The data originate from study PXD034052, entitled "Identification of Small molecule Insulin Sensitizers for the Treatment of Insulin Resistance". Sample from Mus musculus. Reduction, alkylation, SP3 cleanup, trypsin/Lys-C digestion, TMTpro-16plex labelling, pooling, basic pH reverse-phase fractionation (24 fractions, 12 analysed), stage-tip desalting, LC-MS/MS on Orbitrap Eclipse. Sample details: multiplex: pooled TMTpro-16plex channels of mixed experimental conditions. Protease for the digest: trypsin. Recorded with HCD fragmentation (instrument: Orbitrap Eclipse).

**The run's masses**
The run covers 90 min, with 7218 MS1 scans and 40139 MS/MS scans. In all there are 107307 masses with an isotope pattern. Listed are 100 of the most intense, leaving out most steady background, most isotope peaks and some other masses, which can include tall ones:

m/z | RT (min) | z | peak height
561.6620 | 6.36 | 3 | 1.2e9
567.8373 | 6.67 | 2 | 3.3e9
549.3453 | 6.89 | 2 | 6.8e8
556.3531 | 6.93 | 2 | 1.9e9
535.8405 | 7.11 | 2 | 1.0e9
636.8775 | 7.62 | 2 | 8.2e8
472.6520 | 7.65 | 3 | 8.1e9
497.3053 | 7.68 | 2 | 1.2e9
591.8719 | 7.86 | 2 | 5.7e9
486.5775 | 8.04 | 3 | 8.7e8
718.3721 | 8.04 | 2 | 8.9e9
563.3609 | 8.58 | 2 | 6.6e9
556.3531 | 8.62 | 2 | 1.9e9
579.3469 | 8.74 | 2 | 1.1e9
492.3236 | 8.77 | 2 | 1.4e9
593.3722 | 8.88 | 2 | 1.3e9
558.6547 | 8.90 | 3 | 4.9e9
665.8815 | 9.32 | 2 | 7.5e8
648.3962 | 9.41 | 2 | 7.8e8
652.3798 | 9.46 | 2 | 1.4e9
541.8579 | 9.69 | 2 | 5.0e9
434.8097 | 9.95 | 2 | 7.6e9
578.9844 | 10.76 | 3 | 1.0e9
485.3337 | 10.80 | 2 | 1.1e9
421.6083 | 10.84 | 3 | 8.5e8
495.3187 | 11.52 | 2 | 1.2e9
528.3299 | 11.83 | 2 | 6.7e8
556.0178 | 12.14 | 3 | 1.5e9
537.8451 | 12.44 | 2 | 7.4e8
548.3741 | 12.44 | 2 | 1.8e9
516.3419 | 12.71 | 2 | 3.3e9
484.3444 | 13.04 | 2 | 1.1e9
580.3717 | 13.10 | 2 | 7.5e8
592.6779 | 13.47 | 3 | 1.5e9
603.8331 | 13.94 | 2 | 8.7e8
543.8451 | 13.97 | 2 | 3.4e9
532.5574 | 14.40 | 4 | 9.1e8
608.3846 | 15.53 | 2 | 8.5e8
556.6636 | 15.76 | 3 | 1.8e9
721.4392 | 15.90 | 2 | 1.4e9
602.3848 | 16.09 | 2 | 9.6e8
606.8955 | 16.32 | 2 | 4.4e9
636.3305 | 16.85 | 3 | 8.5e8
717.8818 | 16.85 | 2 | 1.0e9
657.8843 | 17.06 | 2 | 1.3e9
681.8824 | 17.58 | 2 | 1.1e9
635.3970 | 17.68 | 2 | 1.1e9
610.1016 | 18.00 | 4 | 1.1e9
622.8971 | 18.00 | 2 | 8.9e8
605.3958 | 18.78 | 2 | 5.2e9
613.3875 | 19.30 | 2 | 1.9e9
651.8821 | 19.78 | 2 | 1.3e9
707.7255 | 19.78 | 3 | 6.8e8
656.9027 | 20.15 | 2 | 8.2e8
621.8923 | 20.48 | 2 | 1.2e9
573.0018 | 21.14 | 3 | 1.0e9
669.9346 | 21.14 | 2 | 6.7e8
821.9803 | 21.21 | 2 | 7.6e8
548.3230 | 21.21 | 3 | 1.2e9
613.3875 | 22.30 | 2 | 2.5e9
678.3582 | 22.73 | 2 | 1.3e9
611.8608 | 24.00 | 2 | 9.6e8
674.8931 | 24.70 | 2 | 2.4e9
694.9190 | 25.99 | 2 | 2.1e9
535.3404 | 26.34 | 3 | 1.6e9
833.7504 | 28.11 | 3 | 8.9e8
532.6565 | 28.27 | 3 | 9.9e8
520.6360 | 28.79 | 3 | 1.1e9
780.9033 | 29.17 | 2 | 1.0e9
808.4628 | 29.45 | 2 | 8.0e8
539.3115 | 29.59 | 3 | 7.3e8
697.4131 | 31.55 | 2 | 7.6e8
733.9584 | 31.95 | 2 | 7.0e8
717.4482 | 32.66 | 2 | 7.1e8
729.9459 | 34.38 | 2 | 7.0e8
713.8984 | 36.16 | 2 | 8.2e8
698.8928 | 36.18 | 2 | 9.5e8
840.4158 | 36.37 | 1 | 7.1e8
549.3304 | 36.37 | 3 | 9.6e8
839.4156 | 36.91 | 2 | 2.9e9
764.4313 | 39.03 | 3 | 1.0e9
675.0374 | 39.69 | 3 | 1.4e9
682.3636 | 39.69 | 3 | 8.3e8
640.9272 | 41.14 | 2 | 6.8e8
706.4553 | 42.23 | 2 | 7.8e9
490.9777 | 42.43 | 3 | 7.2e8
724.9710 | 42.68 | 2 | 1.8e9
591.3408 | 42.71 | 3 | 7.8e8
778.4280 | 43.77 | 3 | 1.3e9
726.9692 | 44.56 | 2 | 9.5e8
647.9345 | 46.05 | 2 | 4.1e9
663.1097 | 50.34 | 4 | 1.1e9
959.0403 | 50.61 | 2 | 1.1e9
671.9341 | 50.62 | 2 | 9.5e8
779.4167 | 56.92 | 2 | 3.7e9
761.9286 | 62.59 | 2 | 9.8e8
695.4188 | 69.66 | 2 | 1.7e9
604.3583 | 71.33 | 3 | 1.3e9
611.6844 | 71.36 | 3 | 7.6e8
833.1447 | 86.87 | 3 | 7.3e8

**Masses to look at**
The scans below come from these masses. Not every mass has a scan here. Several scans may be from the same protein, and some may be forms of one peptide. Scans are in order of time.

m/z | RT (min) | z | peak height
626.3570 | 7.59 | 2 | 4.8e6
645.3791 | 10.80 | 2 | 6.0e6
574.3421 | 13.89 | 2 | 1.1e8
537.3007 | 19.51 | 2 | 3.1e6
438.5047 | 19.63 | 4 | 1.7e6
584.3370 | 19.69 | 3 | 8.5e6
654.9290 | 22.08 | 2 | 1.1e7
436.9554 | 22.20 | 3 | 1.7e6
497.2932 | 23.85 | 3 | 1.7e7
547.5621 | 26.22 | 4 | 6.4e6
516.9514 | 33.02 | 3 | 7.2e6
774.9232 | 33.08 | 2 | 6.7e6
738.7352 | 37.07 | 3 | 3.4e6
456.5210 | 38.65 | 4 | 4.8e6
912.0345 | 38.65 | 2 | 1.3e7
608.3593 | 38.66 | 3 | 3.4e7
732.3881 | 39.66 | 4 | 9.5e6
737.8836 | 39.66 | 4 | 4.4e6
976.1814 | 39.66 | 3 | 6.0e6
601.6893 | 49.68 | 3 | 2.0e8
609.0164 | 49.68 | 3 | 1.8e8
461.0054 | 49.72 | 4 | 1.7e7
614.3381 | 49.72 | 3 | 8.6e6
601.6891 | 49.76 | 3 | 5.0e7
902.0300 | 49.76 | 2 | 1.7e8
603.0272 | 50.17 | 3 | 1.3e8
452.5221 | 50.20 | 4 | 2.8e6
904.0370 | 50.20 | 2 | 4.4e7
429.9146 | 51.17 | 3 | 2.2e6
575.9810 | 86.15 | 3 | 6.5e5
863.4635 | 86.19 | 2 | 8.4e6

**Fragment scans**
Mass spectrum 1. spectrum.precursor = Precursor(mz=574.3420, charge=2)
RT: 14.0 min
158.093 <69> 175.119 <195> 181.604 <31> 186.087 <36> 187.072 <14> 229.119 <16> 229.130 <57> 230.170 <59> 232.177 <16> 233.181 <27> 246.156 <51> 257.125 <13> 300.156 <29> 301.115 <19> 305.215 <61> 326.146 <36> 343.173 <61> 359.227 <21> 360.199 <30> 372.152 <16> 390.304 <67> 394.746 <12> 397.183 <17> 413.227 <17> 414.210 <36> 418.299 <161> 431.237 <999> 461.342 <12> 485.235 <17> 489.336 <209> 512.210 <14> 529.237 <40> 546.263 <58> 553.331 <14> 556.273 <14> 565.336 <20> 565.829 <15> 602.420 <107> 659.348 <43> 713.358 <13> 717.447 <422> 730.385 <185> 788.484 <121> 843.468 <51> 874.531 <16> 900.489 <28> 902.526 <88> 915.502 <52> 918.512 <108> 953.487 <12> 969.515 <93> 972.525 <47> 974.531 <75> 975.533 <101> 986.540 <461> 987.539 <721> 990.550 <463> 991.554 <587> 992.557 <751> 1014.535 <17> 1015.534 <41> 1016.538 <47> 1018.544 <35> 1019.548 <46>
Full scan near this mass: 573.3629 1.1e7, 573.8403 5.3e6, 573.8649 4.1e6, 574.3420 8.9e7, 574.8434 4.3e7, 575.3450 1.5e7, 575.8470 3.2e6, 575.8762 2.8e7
Peak assignments:
mz,ion
175.119,y(1) +R
246.156,y(2) +A
360.199,y(3) +N
431.237,y(4) +A
546.263,y(5) +D
659.348,y(6) +I
730.385,y(7) +A
418.299,b(1) +[+304.2071]-L
489.336,b(2) +A
602.420,b(3) +I
717.447,b(4) +D
788.484,b(5) +A
902.526,b(6) +N
158.093,y(1)-17
229.130,y(2)-17
343.173,y(3)-17
413.227,y(4)-18
414.210,y(4)-17
529.237,y(5)-17
713.358,y(7)-17
390.304,a(1)
461.342,a(2)
874.531,a(6)
565.336,precursor-18^2+
565.829,precursor-17^2+
186.087,int(AN)
187.072,int(DA)
229.119,int(ID)
257.125,int(ANA)
300.156,int(AID)
301.115,int(DAN)
372.152,int(DANA)
305.215,cleaved tag
Best match: [+304.2071]-LAIDANAR
Estimated confidence: 99%

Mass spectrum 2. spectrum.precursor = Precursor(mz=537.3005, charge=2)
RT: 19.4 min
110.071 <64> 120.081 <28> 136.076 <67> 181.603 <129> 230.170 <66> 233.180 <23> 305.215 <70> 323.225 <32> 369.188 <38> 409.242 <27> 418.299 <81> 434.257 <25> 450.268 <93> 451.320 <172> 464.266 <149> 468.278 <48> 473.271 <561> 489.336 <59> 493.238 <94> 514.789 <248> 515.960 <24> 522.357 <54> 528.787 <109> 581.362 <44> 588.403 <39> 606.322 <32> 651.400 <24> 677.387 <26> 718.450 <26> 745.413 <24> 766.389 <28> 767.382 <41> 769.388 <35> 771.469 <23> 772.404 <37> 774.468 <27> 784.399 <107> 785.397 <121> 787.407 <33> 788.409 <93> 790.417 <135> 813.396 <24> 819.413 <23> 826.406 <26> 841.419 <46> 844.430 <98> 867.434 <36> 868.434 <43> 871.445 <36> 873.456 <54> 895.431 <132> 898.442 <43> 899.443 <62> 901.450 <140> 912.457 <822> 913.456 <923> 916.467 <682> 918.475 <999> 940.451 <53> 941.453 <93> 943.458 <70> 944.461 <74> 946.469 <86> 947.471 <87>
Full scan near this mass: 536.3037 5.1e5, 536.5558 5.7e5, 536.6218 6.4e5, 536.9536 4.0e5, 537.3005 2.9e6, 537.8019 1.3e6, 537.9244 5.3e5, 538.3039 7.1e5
Peak assignments: none made
Best match: no peptide assigned

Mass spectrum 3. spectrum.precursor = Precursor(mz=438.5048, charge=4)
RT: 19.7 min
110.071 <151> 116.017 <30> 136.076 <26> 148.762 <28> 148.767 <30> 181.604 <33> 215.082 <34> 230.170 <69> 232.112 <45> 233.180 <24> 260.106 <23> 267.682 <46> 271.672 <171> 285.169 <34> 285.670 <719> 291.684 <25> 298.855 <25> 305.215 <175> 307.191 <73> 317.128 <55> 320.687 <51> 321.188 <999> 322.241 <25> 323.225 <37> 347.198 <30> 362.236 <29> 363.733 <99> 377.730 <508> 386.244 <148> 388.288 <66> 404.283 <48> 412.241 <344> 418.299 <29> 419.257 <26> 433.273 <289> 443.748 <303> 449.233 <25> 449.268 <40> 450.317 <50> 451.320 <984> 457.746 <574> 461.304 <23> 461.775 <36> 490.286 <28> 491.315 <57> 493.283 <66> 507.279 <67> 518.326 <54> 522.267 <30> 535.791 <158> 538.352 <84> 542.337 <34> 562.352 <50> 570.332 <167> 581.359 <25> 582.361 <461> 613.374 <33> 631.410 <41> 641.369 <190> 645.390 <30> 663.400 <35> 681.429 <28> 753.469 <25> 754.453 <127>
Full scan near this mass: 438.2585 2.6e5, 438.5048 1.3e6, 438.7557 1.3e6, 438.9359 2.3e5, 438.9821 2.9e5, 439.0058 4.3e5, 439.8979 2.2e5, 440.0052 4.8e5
Peak assignments:
mz,ion
451.320,y(1) +K[+304.2071]
582.361,y(2) +M
291.684,y(2)^2+
681.429,y(3) +V
433.273,b(1) +[+304.2071]-Q
570.332,b(2) +H
285.670,b(2)^2+
641.369,b(3) +A
321.188,b(3)^2+
754.453,b(4) +L
377.730,b(4)^2+
457.746,b(5)^2+ +C[+57.0215]
507.279,b(6)^2+ +V
535.791,b(7)^2+ +G
449.233,b(5)-17^2+
542.337,a(2)
613.374,a(3)
232.112,int(C[+57.0215]V-28)
260.106,int(C[+57.0215]V)
317.128,int(C[+57.0215]VG)
110.071,H immonium
305.215,cleaved tag
Best match: [+304.2071]-QHALC[+57.0215]VGVMK[+304.2071]
Estimated confidence: 99%

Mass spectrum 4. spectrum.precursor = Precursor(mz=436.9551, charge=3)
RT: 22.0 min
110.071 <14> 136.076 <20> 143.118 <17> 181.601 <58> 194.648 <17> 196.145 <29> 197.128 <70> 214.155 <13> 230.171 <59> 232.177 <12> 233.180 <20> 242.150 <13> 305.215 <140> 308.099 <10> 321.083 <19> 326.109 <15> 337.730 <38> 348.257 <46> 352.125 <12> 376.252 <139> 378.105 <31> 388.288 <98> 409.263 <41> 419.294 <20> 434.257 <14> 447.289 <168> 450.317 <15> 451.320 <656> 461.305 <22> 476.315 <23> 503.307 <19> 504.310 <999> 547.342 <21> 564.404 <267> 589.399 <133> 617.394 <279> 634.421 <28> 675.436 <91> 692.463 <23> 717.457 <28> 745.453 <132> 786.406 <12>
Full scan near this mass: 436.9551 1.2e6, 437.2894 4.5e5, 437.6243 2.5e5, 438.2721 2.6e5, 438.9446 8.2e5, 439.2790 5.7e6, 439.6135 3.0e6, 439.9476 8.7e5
Peak assignments:
mz,ion
451.320,y(1) +K[+304.2071]
564.404,y(2) +I
692.463,y(3) +Q
376.252,b(1) +[+304.2071]-A
447.289,b(2) +A
504.310,b(3) +G
617.394,b(4) +L
745.453,b(5) +Q
675.436,y(3)-17
348.257,a(1)
419.294,a(2)
476.315,a(3)
589.399,a(4)
717.457,a(5)
214.155,int(LQ-28)
242.150,int(LQ)
305.215,cleaved tag
Best match: [+304.2071]-AAGLQIK[+304.2071]
Estimated confidence: 99%

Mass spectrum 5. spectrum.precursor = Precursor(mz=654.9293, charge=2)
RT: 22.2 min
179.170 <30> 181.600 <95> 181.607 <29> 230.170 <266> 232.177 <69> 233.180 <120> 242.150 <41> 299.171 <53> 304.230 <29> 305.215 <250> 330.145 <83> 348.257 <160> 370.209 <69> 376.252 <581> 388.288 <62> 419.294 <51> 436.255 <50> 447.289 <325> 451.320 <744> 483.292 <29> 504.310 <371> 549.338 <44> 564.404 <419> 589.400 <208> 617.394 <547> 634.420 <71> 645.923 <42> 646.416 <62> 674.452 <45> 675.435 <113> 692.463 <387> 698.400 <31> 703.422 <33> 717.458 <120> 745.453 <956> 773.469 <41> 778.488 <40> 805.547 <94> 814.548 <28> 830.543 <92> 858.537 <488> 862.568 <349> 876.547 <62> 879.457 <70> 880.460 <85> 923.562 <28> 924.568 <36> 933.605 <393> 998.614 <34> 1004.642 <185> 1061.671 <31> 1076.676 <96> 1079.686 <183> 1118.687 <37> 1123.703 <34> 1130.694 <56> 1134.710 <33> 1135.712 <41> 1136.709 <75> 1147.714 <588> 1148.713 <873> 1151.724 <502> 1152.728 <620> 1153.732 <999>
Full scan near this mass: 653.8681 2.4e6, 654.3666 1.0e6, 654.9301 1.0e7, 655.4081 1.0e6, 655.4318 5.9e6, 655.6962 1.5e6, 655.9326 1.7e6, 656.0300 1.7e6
The same neutral mass as scan 4, at another charge and at about the same time. Recurring here: scan 4's b(1), b(2), b(3), b(4), b(5), y(1), y(2) and y(3).
Peak assignments:
mz,ion
451.320,y(1) +K[+304.2071]
564.404,y(2) +I
692.463,y(3) +Q
805.547,y(4) +L
862.568,y(5) +G
933.605,y(6) +A
376.252,b(1) +[+304.2071]-A
447.289,b(2) +A
504.310,b(3) +G
617.394,b(4) +L
745.453,b(5) +Q
858.537,b(6) +I
674.452,y(3)-18
675.435,y(3)-17
348.257,a(1)
419.294,a(2)
589.400,a(4)
717.458,a(5)
830.543,a(6)
645.923,precursor-18^2+
646.416,precursor-17^2+
242.150,int(LQ)
299.171,int(GLQ)
370.209,int(AGLQ)
305.215,cleaved tag
Best match: [+304.2071]-AAGLQIK[+304.2071]
Estimated confidence: 99%

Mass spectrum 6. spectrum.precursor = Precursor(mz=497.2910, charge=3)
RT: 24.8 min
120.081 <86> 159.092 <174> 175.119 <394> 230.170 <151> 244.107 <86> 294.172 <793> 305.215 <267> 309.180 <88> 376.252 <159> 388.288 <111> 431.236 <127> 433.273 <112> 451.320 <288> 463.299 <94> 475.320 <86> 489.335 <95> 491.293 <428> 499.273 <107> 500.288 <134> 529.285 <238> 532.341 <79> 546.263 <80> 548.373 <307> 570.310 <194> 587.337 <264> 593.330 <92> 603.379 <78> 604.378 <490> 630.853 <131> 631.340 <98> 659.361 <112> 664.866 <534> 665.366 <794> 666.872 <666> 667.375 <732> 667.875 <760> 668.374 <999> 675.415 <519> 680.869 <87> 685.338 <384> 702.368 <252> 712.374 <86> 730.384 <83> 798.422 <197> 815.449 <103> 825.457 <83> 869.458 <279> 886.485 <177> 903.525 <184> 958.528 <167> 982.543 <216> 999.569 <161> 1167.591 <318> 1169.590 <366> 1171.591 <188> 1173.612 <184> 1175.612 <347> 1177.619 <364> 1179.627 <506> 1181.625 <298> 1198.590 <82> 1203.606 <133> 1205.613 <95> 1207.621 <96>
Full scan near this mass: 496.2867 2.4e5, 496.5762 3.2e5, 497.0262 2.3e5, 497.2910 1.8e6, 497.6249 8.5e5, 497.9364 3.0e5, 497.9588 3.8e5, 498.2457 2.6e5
Peak assignments:
mz,ion
175.119,y(1) +R
587.337,y(5)
294.172,y(5)^2+
702.368,y(6) +D
815.449,y(7) +I
886.485,y(8) +A
999.569,y(9) +L
500.288,y(9)^2+
491.293,b(1) +[+304.2071]-W
604.378,b(2) +L
675.415,b(3) +A
903.525,b(5) +ID
499.273,y(4)-17
570.310,y(5)-17
685.338,y(6)-17
798.422,y(7)-17
869.458,y(8)-17
982.543,y(9)-17
463.299,a(1)
159.092,W immonium
305.215,cleaved tag
Best match: [+304.2071]-WLAIDANARR
Estimated confidence: 99%

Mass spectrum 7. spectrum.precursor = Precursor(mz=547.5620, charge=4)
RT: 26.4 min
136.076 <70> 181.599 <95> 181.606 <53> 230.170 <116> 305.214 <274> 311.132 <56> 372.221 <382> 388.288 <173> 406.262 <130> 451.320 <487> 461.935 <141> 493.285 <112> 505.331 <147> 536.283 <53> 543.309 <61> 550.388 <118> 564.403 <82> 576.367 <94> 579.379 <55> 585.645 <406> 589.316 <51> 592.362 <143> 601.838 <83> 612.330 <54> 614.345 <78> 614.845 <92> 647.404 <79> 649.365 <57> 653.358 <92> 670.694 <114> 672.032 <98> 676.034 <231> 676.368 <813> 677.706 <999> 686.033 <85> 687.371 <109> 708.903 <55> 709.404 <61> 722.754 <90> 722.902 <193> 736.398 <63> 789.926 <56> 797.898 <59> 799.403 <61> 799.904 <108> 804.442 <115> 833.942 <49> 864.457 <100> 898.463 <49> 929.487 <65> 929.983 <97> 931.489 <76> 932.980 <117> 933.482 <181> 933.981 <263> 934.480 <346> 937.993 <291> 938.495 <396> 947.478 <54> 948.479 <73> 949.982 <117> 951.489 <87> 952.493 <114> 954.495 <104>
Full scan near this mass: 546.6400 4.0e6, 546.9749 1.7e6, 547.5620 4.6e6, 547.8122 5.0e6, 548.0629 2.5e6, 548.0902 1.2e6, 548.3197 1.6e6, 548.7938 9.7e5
Peak assignments: none made
Best match: no reliable match

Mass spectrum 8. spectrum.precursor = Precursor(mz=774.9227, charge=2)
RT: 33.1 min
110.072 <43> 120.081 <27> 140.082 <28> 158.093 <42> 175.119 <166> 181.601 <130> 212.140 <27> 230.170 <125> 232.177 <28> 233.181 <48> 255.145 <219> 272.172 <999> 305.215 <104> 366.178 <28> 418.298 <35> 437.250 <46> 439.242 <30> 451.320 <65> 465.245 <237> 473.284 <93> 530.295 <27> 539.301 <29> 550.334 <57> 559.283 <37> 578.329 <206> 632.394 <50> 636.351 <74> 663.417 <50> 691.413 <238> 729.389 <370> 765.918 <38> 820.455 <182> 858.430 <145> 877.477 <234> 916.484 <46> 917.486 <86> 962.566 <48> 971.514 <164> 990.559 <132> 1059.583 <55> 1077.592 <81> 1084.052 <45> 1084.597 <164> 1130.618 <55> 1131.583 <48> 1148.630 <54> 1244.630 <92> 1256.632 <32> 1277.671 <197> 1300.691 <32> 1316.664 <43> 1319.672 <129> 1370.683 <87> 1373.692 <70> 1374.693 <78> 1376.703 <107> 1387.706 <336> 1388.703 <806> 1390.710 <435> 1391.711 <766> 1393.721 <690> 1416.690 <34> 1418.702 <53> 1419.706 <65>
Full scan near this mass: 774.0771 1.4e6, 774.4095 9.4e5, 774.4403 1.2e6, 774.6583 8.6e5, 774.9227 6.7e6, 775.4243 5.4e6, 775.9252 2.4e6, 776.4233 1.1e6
Peak assignments:
mz,ion
175.119,y(1) +R
272.172,y(2) +P
559.283,y(5) +SAE
729.389,y(7) +GL
858.430,y(8) +E
971.514,y(9) +I
1084.597,y(10) +L
465.245,b(1) +[+304.2071]-C[+57.0215]
578.329,b(2) +L
691.413,b(3) +I
820.455,b(4) +E
877.477,b(5) +G
990.559,b(6) +L
1077.592,b(7) +S
1148.630,b(8) +A
1277.671,b(9) +E
158.093,y(1)-17
255.145,y(2)-17
1059.583,b(7)-18
1130.618,b(8)-18
437.250,a(1)
550.334,a(2)
663.417,a(3)
962.566,a(6)
765.918,precursor-18^2+
305.215,cleaved tag
Best match: [+304.2071]-C[+57.0215]LIEGLSAEPR
Estimated confidence: 99%

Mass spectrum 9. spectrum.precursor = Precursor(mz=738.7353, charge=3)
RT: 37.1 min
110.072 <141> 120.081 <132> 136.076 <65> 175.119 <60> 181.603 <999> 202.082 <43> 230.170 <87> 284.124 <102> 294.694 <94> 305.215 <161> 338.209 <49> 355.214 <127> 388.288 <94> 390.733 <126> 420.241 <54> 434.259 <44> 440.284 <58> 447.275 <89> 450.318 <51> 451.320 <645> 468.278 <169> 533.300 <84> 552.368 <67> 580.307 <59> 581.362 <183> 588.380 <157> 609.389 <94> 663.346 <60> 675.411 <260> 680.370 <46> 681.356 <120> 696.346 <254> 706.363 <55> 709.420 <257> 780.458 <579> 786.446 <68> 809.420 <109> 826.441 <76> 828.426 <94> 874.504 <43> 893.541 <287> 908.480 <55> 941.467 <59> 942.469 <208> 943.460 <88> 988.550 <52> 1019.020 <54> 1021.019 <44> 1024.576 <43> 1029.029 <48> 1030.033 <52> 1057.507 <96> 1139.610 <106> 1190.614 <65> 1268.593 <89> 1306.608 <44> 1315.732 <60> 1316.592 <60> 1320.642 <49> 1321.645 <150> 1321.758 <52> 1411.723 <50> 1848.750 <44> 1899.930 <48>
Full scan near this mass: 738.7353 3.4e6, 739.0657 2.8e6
Peak assignments:
mz,ion
451.320,y(1) +K[+304.2071]
588.380,y(2) +H
294.694,y(2)^2+
675.411,y(3) +S
338.209,y(3)^2+
874.504,y(5) +AQ
988.550,y(6) +N
1190.614,y(8) +DS
1321.645,y(9) +M
468.278,b(1) +[+304.2071]-Y
581.362,b(2) +L
709.420,b(3) +Q
780.458,b(4) +A
893.541,b(5) +I
1024.576,b(6) +M
1139.610,b(7) +D
1411.723,b(10) +SNA
786.446,y(4)-17
440.284,a(1)
202.082,int(SN)
110.072,H immonium
136.076,Y immonium
305.215,cleaved tag
Best match: [+304.2071]-YLQAIMDSNAQSHK[+304.2071]
Estimated confidence: 99%

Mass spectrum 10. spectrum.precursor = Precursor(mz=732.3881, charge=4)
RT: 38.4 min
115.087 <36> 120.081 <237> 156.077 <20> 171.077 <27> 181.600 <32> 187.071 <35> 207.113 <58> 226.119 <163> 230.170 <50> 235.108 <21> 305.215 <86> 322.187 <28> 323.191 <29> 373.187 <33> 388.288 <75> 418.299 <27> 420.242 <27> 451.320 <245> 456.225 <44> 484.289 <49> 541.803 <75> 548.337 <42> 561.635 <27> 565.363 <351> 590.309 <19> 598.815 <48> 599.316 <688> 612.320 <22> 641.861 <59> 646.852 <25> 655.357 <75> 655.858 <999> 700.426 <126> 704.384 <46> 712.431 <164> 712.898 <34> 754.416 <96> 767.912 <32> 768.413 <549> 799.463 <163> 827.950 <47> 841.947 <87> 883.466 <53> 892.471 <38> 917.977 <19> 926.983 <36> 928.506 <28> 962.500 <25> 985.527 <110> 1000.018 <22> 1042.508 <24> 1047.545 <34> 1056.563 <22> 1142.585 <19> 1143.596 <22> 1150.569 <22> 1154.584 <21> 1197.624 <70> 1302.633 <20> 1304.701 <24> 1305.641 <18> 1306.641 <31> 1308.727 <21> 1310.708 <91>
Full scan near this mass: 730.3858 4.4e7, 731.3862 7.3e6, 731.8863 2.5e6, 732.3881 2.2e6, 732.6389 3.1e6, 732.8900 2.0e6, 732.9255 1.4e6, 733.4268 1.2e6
Peak assignments:
mz,ion
451.320,y(1) +K[+304.2071]
565.363,y(2) +N
712.431,y(3) +F
799.463,y(4) +S
928.506,y(5) +E
985.527,y(6) +G
1056.563,y(7) +A
1143.596,y(8) +S
420.242,b(1) +[+304.2071]-D
484.289,b(3)^2+ +K[+304.2071]D
541.803,b(4)^2+ +D
1197.624,b(5) +D
599.316,b(5)^2+
1310.708,b(6) +L
655.858,b(6)^2+
704.384,b(7)^2+ +P
768.413,b(8)^2+ +Q
841.947,b(9)^2+ +F
892.471,b(10)^2+ +T
1000.018,b(13)^2+ +SAG
548.337,y(2)-17
590.309,b(5)-18^2+
646.852,b(6)-18^2+
883.466,b(10)-18^2+
926.983,b(11)-18^2+
962.500,b(12)-18^2+
187.071,int(GE)
207.113,int(SF-28)
226.119,int(PQ)
235.108,int(SF)
373.187,int(PQF)
120.081,F immonium
305.215,cleaved tag
Best match: [+304.2071]-DK[+304.2071]DDDLPQFTSAGESFNK[+304.2071]
Estimated confidence: 99%

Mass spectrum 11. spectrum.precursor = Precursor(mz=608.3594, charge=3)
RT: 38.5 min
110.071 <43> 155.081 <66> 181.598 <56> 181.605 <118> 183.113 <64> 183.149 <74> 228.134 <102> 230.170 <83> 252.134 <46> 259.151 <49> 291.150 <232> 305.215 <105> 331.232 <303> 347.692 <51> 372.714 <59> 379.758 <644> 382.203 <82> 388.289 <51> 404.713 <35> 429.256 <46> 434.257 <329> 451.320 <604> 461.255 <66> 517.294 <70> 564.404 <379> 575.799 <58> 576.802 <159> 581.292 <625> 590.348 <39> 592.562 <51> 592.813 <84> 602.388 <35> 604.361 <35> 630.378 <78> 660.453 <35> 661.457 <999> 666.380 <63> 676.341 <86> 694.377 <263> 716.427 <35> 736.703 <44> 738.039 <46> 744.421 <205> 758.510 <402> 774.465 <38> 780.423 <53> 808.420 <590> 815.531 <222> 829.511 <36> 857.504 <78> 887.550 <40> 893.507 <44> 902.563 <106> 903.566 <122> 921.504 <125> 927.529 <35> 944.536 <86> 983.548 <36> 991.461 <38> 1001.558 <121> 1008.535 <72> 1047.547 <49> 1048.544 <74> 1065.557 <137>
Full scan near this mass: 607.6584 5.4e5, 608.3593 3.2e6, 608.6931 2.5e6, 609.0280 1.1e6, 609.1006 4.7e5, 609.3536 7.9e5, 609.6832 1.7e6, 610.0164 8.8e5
Peak assignments:
mz,ion
451.320,y(1) +K[+304.2071]
564.404,y(2) +L
661.457,y(3) +P
331.232,y(3)^2+
758.510,y(4) +P
379.758,y(4)^2+
815.531,y(5) +G
902.563,y(6) +S
434.257,b(1) +[+304.2071]-E
581.292,b(2) +M[+15.9949]
694.377,b(3) +L
808.420,b(4) +N
921.504,b(5) +I
1008.535,b(6) +S
1065.557,b(7) +G
517.294,b(2)-64
630.378,b(3)-64
744.421,b(4)-64
857.504,b(5)-64
944.536,b(6)-64
1001.558,b(7)-64
1047.547,b(7)-18
666.380,a(3)
780.423,a(4)
893.507,a(5)
155.081,int(GP)
228.134,int(LN)
252.134,int(GPP)
305.215,cleaved tag
Best match: [+304.2071]-EM[+15.9949]LNISGPPLK[+304.2071]
Estimated confidence: 99%

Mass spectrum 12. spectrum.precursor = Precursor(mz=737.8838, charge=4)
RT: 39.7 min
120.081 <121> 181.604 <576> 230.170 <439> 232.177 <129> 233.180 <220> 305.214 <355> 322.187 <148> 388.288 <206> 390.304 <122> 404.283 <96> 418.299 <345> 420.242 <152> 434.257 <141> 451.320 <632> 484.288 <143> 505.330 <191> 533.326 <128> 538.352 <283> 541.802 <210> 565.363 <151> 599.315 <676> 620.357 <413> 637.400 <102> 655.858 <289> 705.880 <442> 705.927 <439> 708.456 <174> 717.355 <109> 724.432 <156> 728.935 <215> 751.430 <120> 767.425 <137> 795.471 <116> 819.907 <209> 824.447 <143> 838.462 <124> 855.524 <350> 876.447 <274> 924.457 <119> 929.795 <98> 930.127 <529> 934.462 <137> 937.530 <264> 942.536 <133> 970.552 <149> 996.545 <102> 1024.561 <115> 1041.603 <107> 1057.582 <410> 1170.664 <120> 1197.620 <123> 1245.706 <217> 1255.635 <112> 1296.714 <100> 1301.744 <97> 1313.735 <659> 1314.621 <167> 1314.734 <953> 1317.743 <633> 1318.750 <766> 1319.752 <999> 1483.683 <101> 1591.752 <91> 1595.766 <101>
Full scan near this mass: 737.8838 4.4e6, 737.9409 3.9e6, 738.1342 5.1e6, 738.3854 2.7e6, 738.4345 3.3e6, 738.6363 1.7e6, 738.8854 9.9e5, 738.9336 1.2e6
Peak assignments:
mz,ion
451.320,y(1) +K[+304.2071]
565.363,y(2) +N
819.907,y(12)^2+
876.447,y(13)^2+ +L
420.242,b(1) +[+304.2071]-D
484.288,b(3)^2+ +K[+304.2071]D
541.802,b(4)^2+ +D
1197.620,b(5) +D
599.315,b(5)^2+
655.858,b(6)^2+ +L
120.081,F immonium
305.214,cleaved tag
Best match: [+304.2071]-DK[+304.2071]DDDLPQFTSAGESFNK[+304.2071] with a sodium ion in place of a proton (+21.982 Da); the site is not settled
Estimated confidence: 40%
Other possibilities: anything else 60%

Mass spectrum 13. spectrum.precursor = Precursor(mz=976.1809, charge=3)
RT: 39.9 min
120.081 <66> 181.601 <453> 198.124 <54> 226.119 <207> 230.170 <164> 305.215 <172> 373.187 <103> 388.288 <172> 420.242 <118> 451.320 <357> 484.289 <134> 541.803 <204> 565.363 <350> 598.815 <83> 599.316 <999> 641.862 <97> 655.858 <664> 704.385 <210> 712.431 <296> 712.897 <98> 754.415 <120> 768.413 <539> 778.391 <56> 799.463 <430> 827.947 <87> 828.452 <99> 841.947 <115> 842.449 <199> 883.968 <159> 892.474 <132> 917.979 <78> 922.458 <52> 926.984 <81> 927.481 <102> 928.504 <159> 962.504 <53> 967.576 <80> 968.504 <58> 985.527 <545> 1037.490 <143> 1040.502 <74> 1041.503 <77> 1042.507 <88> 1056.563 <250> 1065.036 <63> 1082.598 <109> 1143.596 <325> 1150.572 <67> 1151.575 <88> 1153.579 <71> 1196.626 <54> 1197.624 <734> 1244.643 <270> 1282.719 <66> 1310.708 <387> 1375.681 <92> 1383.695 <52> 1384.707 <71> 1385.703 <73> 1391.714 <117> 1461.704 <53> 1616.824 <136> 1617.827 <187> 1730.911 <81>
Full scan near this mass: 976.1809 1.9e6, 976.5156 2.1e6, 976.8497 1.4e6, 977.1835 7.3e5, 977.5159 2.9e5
The same neutral mass as scan 10, in a different charge state, but 2 min later. Recurring here: scan 10's y(1), y(2), y(3), y(4), y(5), y(6), y(7) and y(8).
Peak assignments:
mz,ion
451.320,y(1) +K[+304.2071]
565.363,y(2) +N
712.431,y(3) +F
799.463,y(4) +S
928.504,y(5) +E
985.527,y(6) +G
1056.563,y(7) +A
1143.596,y(8) +S
1244.643,y(9) +T
1391.714,y(10) +F
1616.824,y(12) +PQ
420.242,b(1) +[+304.2071]-D
967.576,b(3) +K[+304.2071]D
484.289,b(3)^2+
1082.598,b(4) +D
541.803,b(4)^2+
1197.624,b(5) +D
599.316,b(5)^2+
1310.708,b(6) +L
655.858,b(6)^2+
704.385,b(7)^2+ +P
768.413,b(8)^2+ +Q
841.947,b(9)^2+ +F
892.474,b(10)^2+ +T
968.504,y(6)-17
926.984,b(11)-18^2+
927.481,b(11)-17^2+
962.504,b(12)-18^2+
1282.719,a(6)
198.124,int(PQ-28)
226.119,int(PQ)
373.187,int(PQF)
778.391,int(K[+304.2071]DDD)
120.081,F immonium
305.215,cleaved tag
842.449,b(9)^2+ isotope
1617.827,y(12) isotope
Best match: [+304.2071]-DK[+304.2071]DDDLPQFTSAGESFNK[+304.2071]
Estimated confidence: 99%

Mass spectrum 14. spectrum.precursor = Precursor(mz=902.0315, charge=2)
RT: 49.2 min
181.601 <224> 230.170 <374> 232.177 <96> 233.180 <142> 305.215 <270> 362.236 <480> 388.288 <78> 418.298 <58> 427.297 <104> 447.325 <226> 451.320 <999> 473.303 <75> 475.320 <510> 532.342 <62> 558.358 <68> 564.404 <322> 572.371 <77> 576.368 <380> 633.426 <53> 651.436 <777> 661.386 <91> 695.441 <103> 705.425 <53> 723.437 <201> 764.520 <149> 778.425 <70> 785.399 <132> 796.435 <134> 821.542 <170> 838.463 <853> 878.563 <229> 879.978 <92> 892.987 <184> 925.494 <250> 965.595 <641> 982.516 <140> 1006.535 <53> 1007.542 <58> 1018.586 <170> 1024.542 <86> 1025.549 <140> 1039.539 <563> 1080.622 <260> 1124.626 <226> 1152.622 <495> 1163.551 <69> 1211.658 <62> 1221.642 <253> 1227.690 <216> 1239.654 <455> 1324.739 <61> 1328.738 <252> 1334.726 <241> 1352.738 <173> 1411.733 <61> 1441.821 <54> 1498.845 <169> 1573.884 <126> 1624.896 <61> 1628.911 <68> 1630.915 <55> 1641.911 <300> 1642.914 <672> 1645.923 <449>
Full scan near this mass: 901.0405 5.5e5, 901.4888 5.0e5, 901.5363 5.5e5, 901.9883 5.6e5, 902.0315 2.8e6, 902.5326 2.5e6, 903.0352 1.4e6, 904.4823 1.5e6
Peak assignments:
mz,ion
451.320,y(1) +K[+304.2071]
564.404,y(2) +I
651.436,y(3) +S
764.520,y(4) +I
821.542,y(5) +G
878.563,y(6) +G
965.595,y(7) +S
1080.622,y(8) +D
1227.690,y(9) +F
1328.738,y(10) +T
1441.821,y(11) +I
362.236,b(1) +[+304.2071]-G
475.320,b(2) +I
576.368,b(3) +T
723.437,b(4) +F
838.463,b(5) +D
925.494,b(6) +S
982.516,b(7) +G
1039.539,b(8) +G
1152.622,b(9) +I
1239.654,b(10) +S
1352.738,b(11) +I
633.426,y(3)-18
558.358,b(3)-18
705.425,b(4)-18
1221.642,b(10)-18
1334.726,b(11)-18
447.325,a(2)
695.441,a(4)
1124.626,a(9)
1211.658,a(10)
1324.739,a(11)
305.215,cleaved tag
Best match: [+304.2071]-GITFDSGGISIK[+304.2071]
Estimated confidence: 99%

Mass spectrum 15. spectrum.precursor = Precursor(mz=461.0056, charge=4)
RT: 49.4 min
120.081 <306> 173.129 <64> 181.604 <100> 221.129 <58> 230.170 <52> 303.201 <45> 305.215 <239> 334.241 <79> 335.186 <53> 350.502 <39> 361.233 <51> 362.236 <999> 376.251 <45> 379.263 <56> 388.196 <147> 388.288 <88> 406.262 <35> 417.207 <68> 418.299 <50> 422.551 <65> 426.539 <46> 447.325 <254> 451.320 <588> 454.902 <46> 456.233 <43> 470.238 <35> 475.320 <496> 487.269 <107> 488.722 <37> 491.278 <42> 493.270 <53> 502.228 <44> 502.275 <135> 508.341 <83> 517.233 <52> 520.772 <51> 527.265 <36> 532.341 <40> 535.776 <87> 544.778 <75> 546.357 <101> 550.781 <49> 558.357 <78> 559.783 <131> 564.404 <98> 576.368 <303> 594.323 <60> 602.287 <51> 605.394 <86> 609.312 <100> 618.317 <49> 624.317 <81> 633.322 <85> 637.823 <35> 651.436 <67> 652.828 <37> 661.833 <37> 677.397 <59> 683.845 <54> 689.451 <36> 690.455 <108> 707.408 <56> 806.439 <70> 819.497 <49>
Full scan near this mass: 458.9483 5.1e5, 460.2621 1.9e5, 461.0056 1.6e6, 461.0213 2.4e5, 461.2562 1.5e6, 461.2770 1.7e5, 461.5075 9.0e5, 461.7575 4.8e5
Relative to scan 14, this peptide measures about 37.94 Da heavier. Shared peaks include scan 14's b(1), b(2), b(3), y(1), y(2) and y(3).
Peak assignments:
mz,ion
451.320,y(1) +K[+304.2071]
564.404,y(2) +I
651.436,y(3) +S
559.783,y(8)^2+
633.322,y(9)^2+ +F
683.845,y(10)^2+ +T
362.236,b(1) +[+304.2071]-G
475.320,b(2) +I
576.368,b(3) +T
550.781,y(8)-18^2+
624.317,y(9)-18^2+
558.357,b(3)-18
334.241,a(1)
447.325,a(2)
120.081,F immonium
305.215,cleaved tag
Best match: [+304.2071]-GITFDSGGISIK[+304.2071] with a calcium ion in place of two protons (+37.947 Da); the site is not settled
Estimated confidence: 90%

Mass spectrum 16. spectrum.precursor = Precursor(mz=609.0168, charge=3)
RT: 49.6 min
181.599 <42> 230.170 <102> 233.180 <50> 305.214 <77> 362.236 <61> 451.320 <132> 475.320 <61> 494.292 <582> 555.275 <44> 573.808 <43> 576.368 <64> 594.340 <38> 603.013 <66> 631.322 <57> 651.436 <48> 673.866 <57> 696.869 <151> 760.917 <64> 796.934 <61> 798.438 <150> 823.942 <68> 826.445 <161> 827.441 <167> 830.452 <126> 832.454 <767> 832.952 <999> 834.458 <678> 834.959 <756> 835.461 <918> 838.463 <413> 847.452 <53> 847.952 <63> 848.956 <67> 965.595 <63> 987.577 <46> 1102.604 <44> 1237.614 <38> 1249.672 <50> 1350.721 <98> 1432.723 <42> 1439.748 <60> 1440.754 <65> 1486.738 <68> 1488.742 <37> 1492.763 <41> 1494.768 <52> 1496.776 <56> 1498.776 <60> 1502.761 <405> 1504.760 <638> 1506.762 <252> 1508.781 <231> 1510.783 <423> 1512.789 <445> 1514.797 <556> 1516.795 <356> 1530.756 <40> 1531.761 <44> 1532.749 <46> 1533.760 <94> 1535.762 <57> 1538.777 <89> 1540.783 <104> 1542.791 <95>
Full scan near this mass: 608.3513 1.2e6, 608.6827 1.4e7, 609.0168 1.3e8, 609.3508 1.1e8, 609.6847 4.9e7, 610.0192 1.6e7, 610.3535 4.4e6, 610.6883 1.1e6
Peak assignments: none made
Best match: none found

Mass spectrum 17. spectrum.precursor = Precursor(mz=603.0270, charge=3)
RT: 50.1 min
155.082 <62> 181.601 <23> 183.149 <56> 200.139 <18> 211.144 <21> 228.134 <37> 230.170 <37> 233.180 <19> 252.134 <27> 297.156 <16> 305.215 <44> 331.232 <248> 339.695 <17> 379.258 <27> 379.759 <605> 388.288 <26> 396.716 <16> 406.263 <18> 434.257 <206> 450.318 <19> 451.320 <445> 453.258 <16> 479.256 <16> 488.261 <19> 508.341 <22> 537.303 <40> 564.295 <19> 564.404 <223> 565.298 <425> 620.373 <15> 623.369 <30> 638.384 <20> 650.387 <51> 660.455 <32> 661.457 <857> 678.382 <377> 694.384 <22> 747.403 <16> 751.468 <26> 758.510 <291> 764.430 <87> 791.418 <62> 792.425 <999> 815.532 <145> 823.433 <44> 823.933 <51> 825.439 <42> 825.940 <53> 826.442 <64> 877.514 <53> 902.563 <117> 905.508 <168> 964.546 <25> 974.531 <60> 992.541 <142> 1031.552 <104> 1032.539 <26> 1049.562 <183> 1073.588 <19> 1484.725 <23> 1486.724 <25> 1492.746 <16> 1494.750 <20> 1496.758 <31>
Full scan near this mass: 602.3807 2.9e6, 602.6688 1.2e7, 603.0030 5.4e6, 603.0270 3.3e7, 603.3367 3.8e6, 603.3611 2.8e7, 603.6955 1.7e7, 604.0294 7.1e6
Relative to scan 11, this peptide measures about 16.00 Da lighter. Recurring here: that scan's y(1), y(2), y(3), y(3)^2+, y(4), y(4)^2+, y(5) and y(6). Moved by the same mass: that scan's b(2) to 565.298, b(3) to 678.382, b(4) to 792.425, b(5) to 905.508, b(6) to 992.541.
Peak assignments:
mz,ion
451.320,y(1) +K[+304.2071]
564.404,y(2) +L
661.457,y(3) +P
331.232,y(3)^2+
758.510,y(4) +P
379.759,y(4)^2+
815.532,y(5) +G
902.563,y(6) +S
434.257,b(1) +[+304.2071]-E
565.298,b(2) +M
678.382,b(3) +L
792.425,b(4) +N
905.508,b(5) +I
992.541,b(6) +S
1049.562,b(7) +G
974.531,b(6)-18
1031.552,b(7)-18
1032.539,b(7)-17
406.263,a(1)
537.303,a(2)
650.387,a(3)
764.430,a(4)
877.514,a(5)
964.546,a(6)
155.082,int(GP)
183.149,int(PL-28)
200.139,int(LN-28)
211.144,int(PL)
228.134,int(LN)
252.134,int(GPP)
305.215,cleaved tag
Best match: [+304.2071]-EMLNISGPPLK[+304.2071]
Estimated confidence: 99%

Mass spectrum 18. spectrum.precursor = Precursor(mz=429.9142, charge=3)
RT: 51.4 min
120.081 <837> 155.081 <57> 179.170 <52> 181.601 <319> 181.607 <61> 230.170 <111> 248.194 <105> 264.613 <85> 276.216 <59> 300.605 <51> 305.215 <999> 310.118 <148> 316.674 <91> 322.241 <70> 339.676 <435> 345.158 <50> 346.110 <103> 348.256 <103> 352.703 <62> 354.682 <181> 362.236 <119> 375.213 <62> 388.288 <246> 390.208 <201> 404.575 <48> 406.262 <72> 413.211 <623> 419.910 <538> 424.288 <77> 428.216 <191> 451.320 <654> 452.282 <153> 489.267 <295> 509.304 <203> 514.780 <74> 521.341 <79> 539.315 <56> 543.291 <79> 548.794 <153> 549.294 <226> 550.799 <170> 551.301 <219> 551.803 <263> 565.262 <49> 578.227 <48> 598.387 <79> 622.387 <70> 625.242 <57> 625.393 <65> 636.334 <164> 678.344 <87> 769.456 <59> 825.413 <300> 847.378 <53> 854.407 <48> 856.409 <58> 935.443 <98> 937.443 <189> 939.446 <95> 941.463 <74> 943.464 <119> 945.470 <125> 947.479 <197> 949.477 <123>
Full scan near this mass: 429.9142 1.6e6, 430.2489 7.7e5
Peak assignments: none made
Best match: none found

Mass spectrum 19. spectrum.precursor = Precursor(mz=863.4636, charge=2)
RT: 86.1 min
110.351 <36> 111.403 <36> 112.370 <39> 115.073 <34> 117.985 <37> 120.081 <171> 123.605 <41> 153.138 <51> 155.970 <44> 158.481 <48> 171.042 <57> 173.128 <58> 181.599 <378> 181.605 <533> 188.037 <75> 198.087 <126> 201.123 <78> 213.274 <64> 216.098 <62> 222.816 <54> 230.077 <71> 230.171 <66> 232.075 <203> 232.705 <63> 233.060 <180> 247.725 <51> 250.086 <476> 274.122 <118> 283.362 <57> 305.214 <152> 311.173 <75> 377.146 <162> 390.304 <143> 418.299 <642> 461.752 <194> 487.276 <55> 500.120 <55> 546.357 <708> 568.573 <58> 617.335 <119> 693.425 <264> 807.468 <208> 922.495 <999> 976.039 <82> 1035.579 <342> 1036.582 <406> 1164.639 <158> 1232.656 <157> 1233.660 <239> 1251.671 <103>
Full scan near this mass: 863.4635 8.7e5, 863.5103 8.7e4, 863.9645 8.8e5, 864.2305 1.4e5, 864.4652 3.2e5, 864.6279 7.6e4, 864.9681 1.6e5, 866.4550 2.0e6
Peak assignments:
mz,ion
250.086,y(2) +C[+57.0215]A
418.299,b(1) +[+304.2071]-I
546.357,b(2) +Q
693.425,b(3) +F
807.468,b(4) +N
922.495,b(5) +D
1035.579,b(6) +L
232.075,y(2)-18
1232.656,b(8)-18
390.304,a(1)
173.128,int(SL-28)
198.087,int(QS-18)
201.123,int(SL)
216.098,int(QS)
230.077,int(ND)
274.122,int(LC[+57.0215])
377.146,int(FND)
120.081,F immonium
305.214,cleaved tag
1036.582,b(6) isotope
Best match: [+304.2071]-IQFNDLQSLLC[+57.0215]A
Estimated confidence: 99%

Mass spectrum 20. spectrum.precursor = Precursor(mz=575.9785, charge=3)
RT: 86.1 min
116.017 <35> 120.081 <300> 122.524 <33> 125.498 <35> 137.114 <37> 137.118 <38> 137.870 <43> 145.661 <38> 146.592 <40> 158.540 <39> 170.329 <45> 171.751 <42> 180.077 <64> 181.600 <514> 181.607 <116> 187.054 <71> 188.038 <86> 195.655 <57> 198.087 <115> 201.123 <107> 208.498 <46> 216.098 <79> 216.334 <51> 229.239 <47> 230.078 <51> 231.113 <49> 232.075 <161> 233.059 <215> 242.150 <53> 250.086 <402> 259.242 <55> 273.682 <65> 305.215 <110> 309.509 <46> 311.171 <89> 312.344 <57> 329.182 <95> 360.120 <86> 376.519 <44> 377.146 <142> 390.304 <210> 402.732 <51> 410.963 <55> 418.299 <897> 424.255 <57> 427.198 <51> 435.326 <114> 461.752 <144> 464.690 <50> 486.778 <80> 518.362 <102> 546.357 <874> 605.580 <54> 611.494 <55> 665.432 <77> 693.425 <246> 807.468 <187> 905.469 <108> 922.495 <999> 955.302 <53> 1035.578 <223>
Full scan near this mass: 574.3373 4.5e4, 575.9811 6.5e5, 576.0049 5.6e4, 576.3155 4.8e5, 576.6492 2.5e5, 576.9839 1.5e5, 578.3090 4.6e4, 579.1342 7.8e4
Same neutral mass as scan 19, at another charge and at about the same time. Shared peaks include scan 19's b(1), b(2), b(3), b(4), b(5), b(6) and y(2).
Peak assignments:
mz,ion
250.086,y(2) +C[+57.0215]A
418.299,b(1) +[+304.2071]-I
546.357,b(2) +Q
693.425,b(3) +F
807.468,b(4) +N
922.495,b(5) +D
1035.578,b(6) +L
232.075,y(2)-18
905.469,b(5)-17
390.304,a(1)
518.362,a(2)
665.432,a(3)
198.087,int(QS-18)
201.123,int(SL)
216.098,int(QS)
230.078,int(ND)
242.150,int(LQ)
311.171,int(LQS-18)
329.182,int(LQS)
377.146,int(FND)
120.081,F immonium
305.215,cleaved tag
Best match: [+304.2071]-IQFNDLQSLLC[+57.0215]A
Estimated confidence: 99%

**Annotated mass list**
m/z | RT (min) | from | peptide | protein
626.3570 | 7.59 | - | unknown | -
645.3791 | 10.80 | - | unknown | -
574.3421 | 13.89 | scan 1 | [+304.2071]-LAIDANAR | Kpnb1
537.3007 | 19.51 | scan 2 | unknown | -
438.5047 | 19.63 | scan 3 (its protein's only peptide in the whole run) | [+304.2071]-QHALC[+57.0215]VGVMK[+304.2071] | Mcts1 (rests on one peptide)
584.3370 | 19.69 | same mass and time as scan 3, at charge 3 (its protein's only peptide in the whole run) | [+304.2071]-QHALC[+57.0215]VGVMK[+304.2071] | Mcts1 (rests on one peptide)
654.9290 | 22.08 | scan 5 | [+304.2071]-AAGLQIK[+304.2071] | Kpnb1
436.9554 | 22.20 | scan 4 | [+304.2071]-AAGLQIK[+304.2071] | Kpnb1
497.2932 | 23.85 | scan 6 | [+304.2071]-WLAIDANARR | Kpnb1
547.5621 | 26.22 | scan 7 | unknown | -
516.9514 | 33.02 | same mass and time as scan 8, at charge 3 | [+304.2071]-C[+57.0215]LIEGLSAEPR | Kpnb1
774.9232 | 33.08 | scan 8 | [+304.2071]-C[+57.0215]LIEGLSAEPR | Kpnb1
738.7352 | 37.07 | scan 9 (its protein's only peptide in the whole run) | [+304.2071]-YLQAIMDSNAQSHK[+304.2071] | Mtmr2 (rests on one peptide)
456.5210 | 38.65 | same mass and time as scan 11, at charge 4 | [+304.2071]-EM[+15.9949]LNISGPPLK[+304.2071] | Lap3
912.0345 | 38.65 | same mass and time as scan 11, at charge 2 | [+304.2071]-EM[+15.9949]LNISGPPLK[+304.2071] | Lap3
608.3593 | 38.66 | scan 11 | [+304.2071]-EM[+15.9949]LNISGPPLK[+304.2071] | Lap3
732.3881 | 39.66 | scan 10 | [+304.2071]-DK[+304.2071]DDDLPQFTSAGESFNK[+304.2071] | Lap3
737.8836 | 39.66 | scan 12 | [+304.2071]-DK[+304.2071]DDDLPQFTSAGESFNK[+304.2071] and a sodium ion in place of a proton (+21.982 Da), position not fixed by the fragments (only a guess) | Lap3, if the peptide is right
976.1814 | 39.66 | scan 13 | [+304.2071]-DK[+304.2071]DDDLPQFTSAGESFNK[+304.2071] | Lap3
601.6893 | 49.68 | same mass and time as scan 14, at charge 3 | [+304.2071]-GITFDSGGISIK[+304.2071] | Lap3
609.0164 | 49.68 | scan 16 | unknown | -
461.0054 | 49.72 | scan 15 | [+304.2071]-GITFDSGGISIK[+304.2071] with a calcium ion in place of two protons (+37.947 Da) (unlocalised) | Lap3
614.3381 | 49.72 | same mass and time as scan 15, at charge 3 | [+304.2071]-GITFDSGGISIK[+304.2071] plus a calcium ion in place of two protons (+37.947 Da), site not determined | Lap3
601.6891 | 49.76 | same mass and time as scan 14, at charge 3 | [+304.2071]-GITFDSGGISIK[+304.2071] | Lap3
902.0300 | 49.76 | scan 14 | [+304.2071]-GITFDSGGISIK[+304.2071] | Lap3
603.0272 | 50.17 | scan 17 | [+304.2071]-EMLNISGPPLK[+304.2071] | Lap3
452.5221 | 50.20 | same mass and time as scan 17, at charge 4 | [+304.2071]-EMLNISGPPLK[+304.2071] | Lap3
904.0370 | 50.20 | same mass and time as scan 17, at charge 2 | [+304.2071]-EMLNISGPPLK[+304.2071] | Lap3
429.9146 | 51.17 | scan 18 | unknown | -
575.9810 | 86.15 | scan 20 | [+304.2071]-IQFNDLQSLLC[+57.0215]A | Kpnb1
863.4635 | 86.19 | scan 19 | [+304.2071]-IQFNDLQSLLC[+57.0215]A | Kpnb1

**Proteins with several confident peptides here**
- Scans 1, 4, 5, 6, 8, 19 and 20: 5 peptides of Importin subunit beta-1 (Kpnb1, P70168). These scans cover residues 56-62, 80-89, 455-465 and 575-586 of its 876 residues.
- Scans 10, 11, 13, 14, 15 and 17: 3 peptides of Cytosol aminopeptidase (Lap3, Q9CPY7). These scans cover residues 44-61, 69-79 and 283-294 of its 519 residues. Scan 12 may belong here too.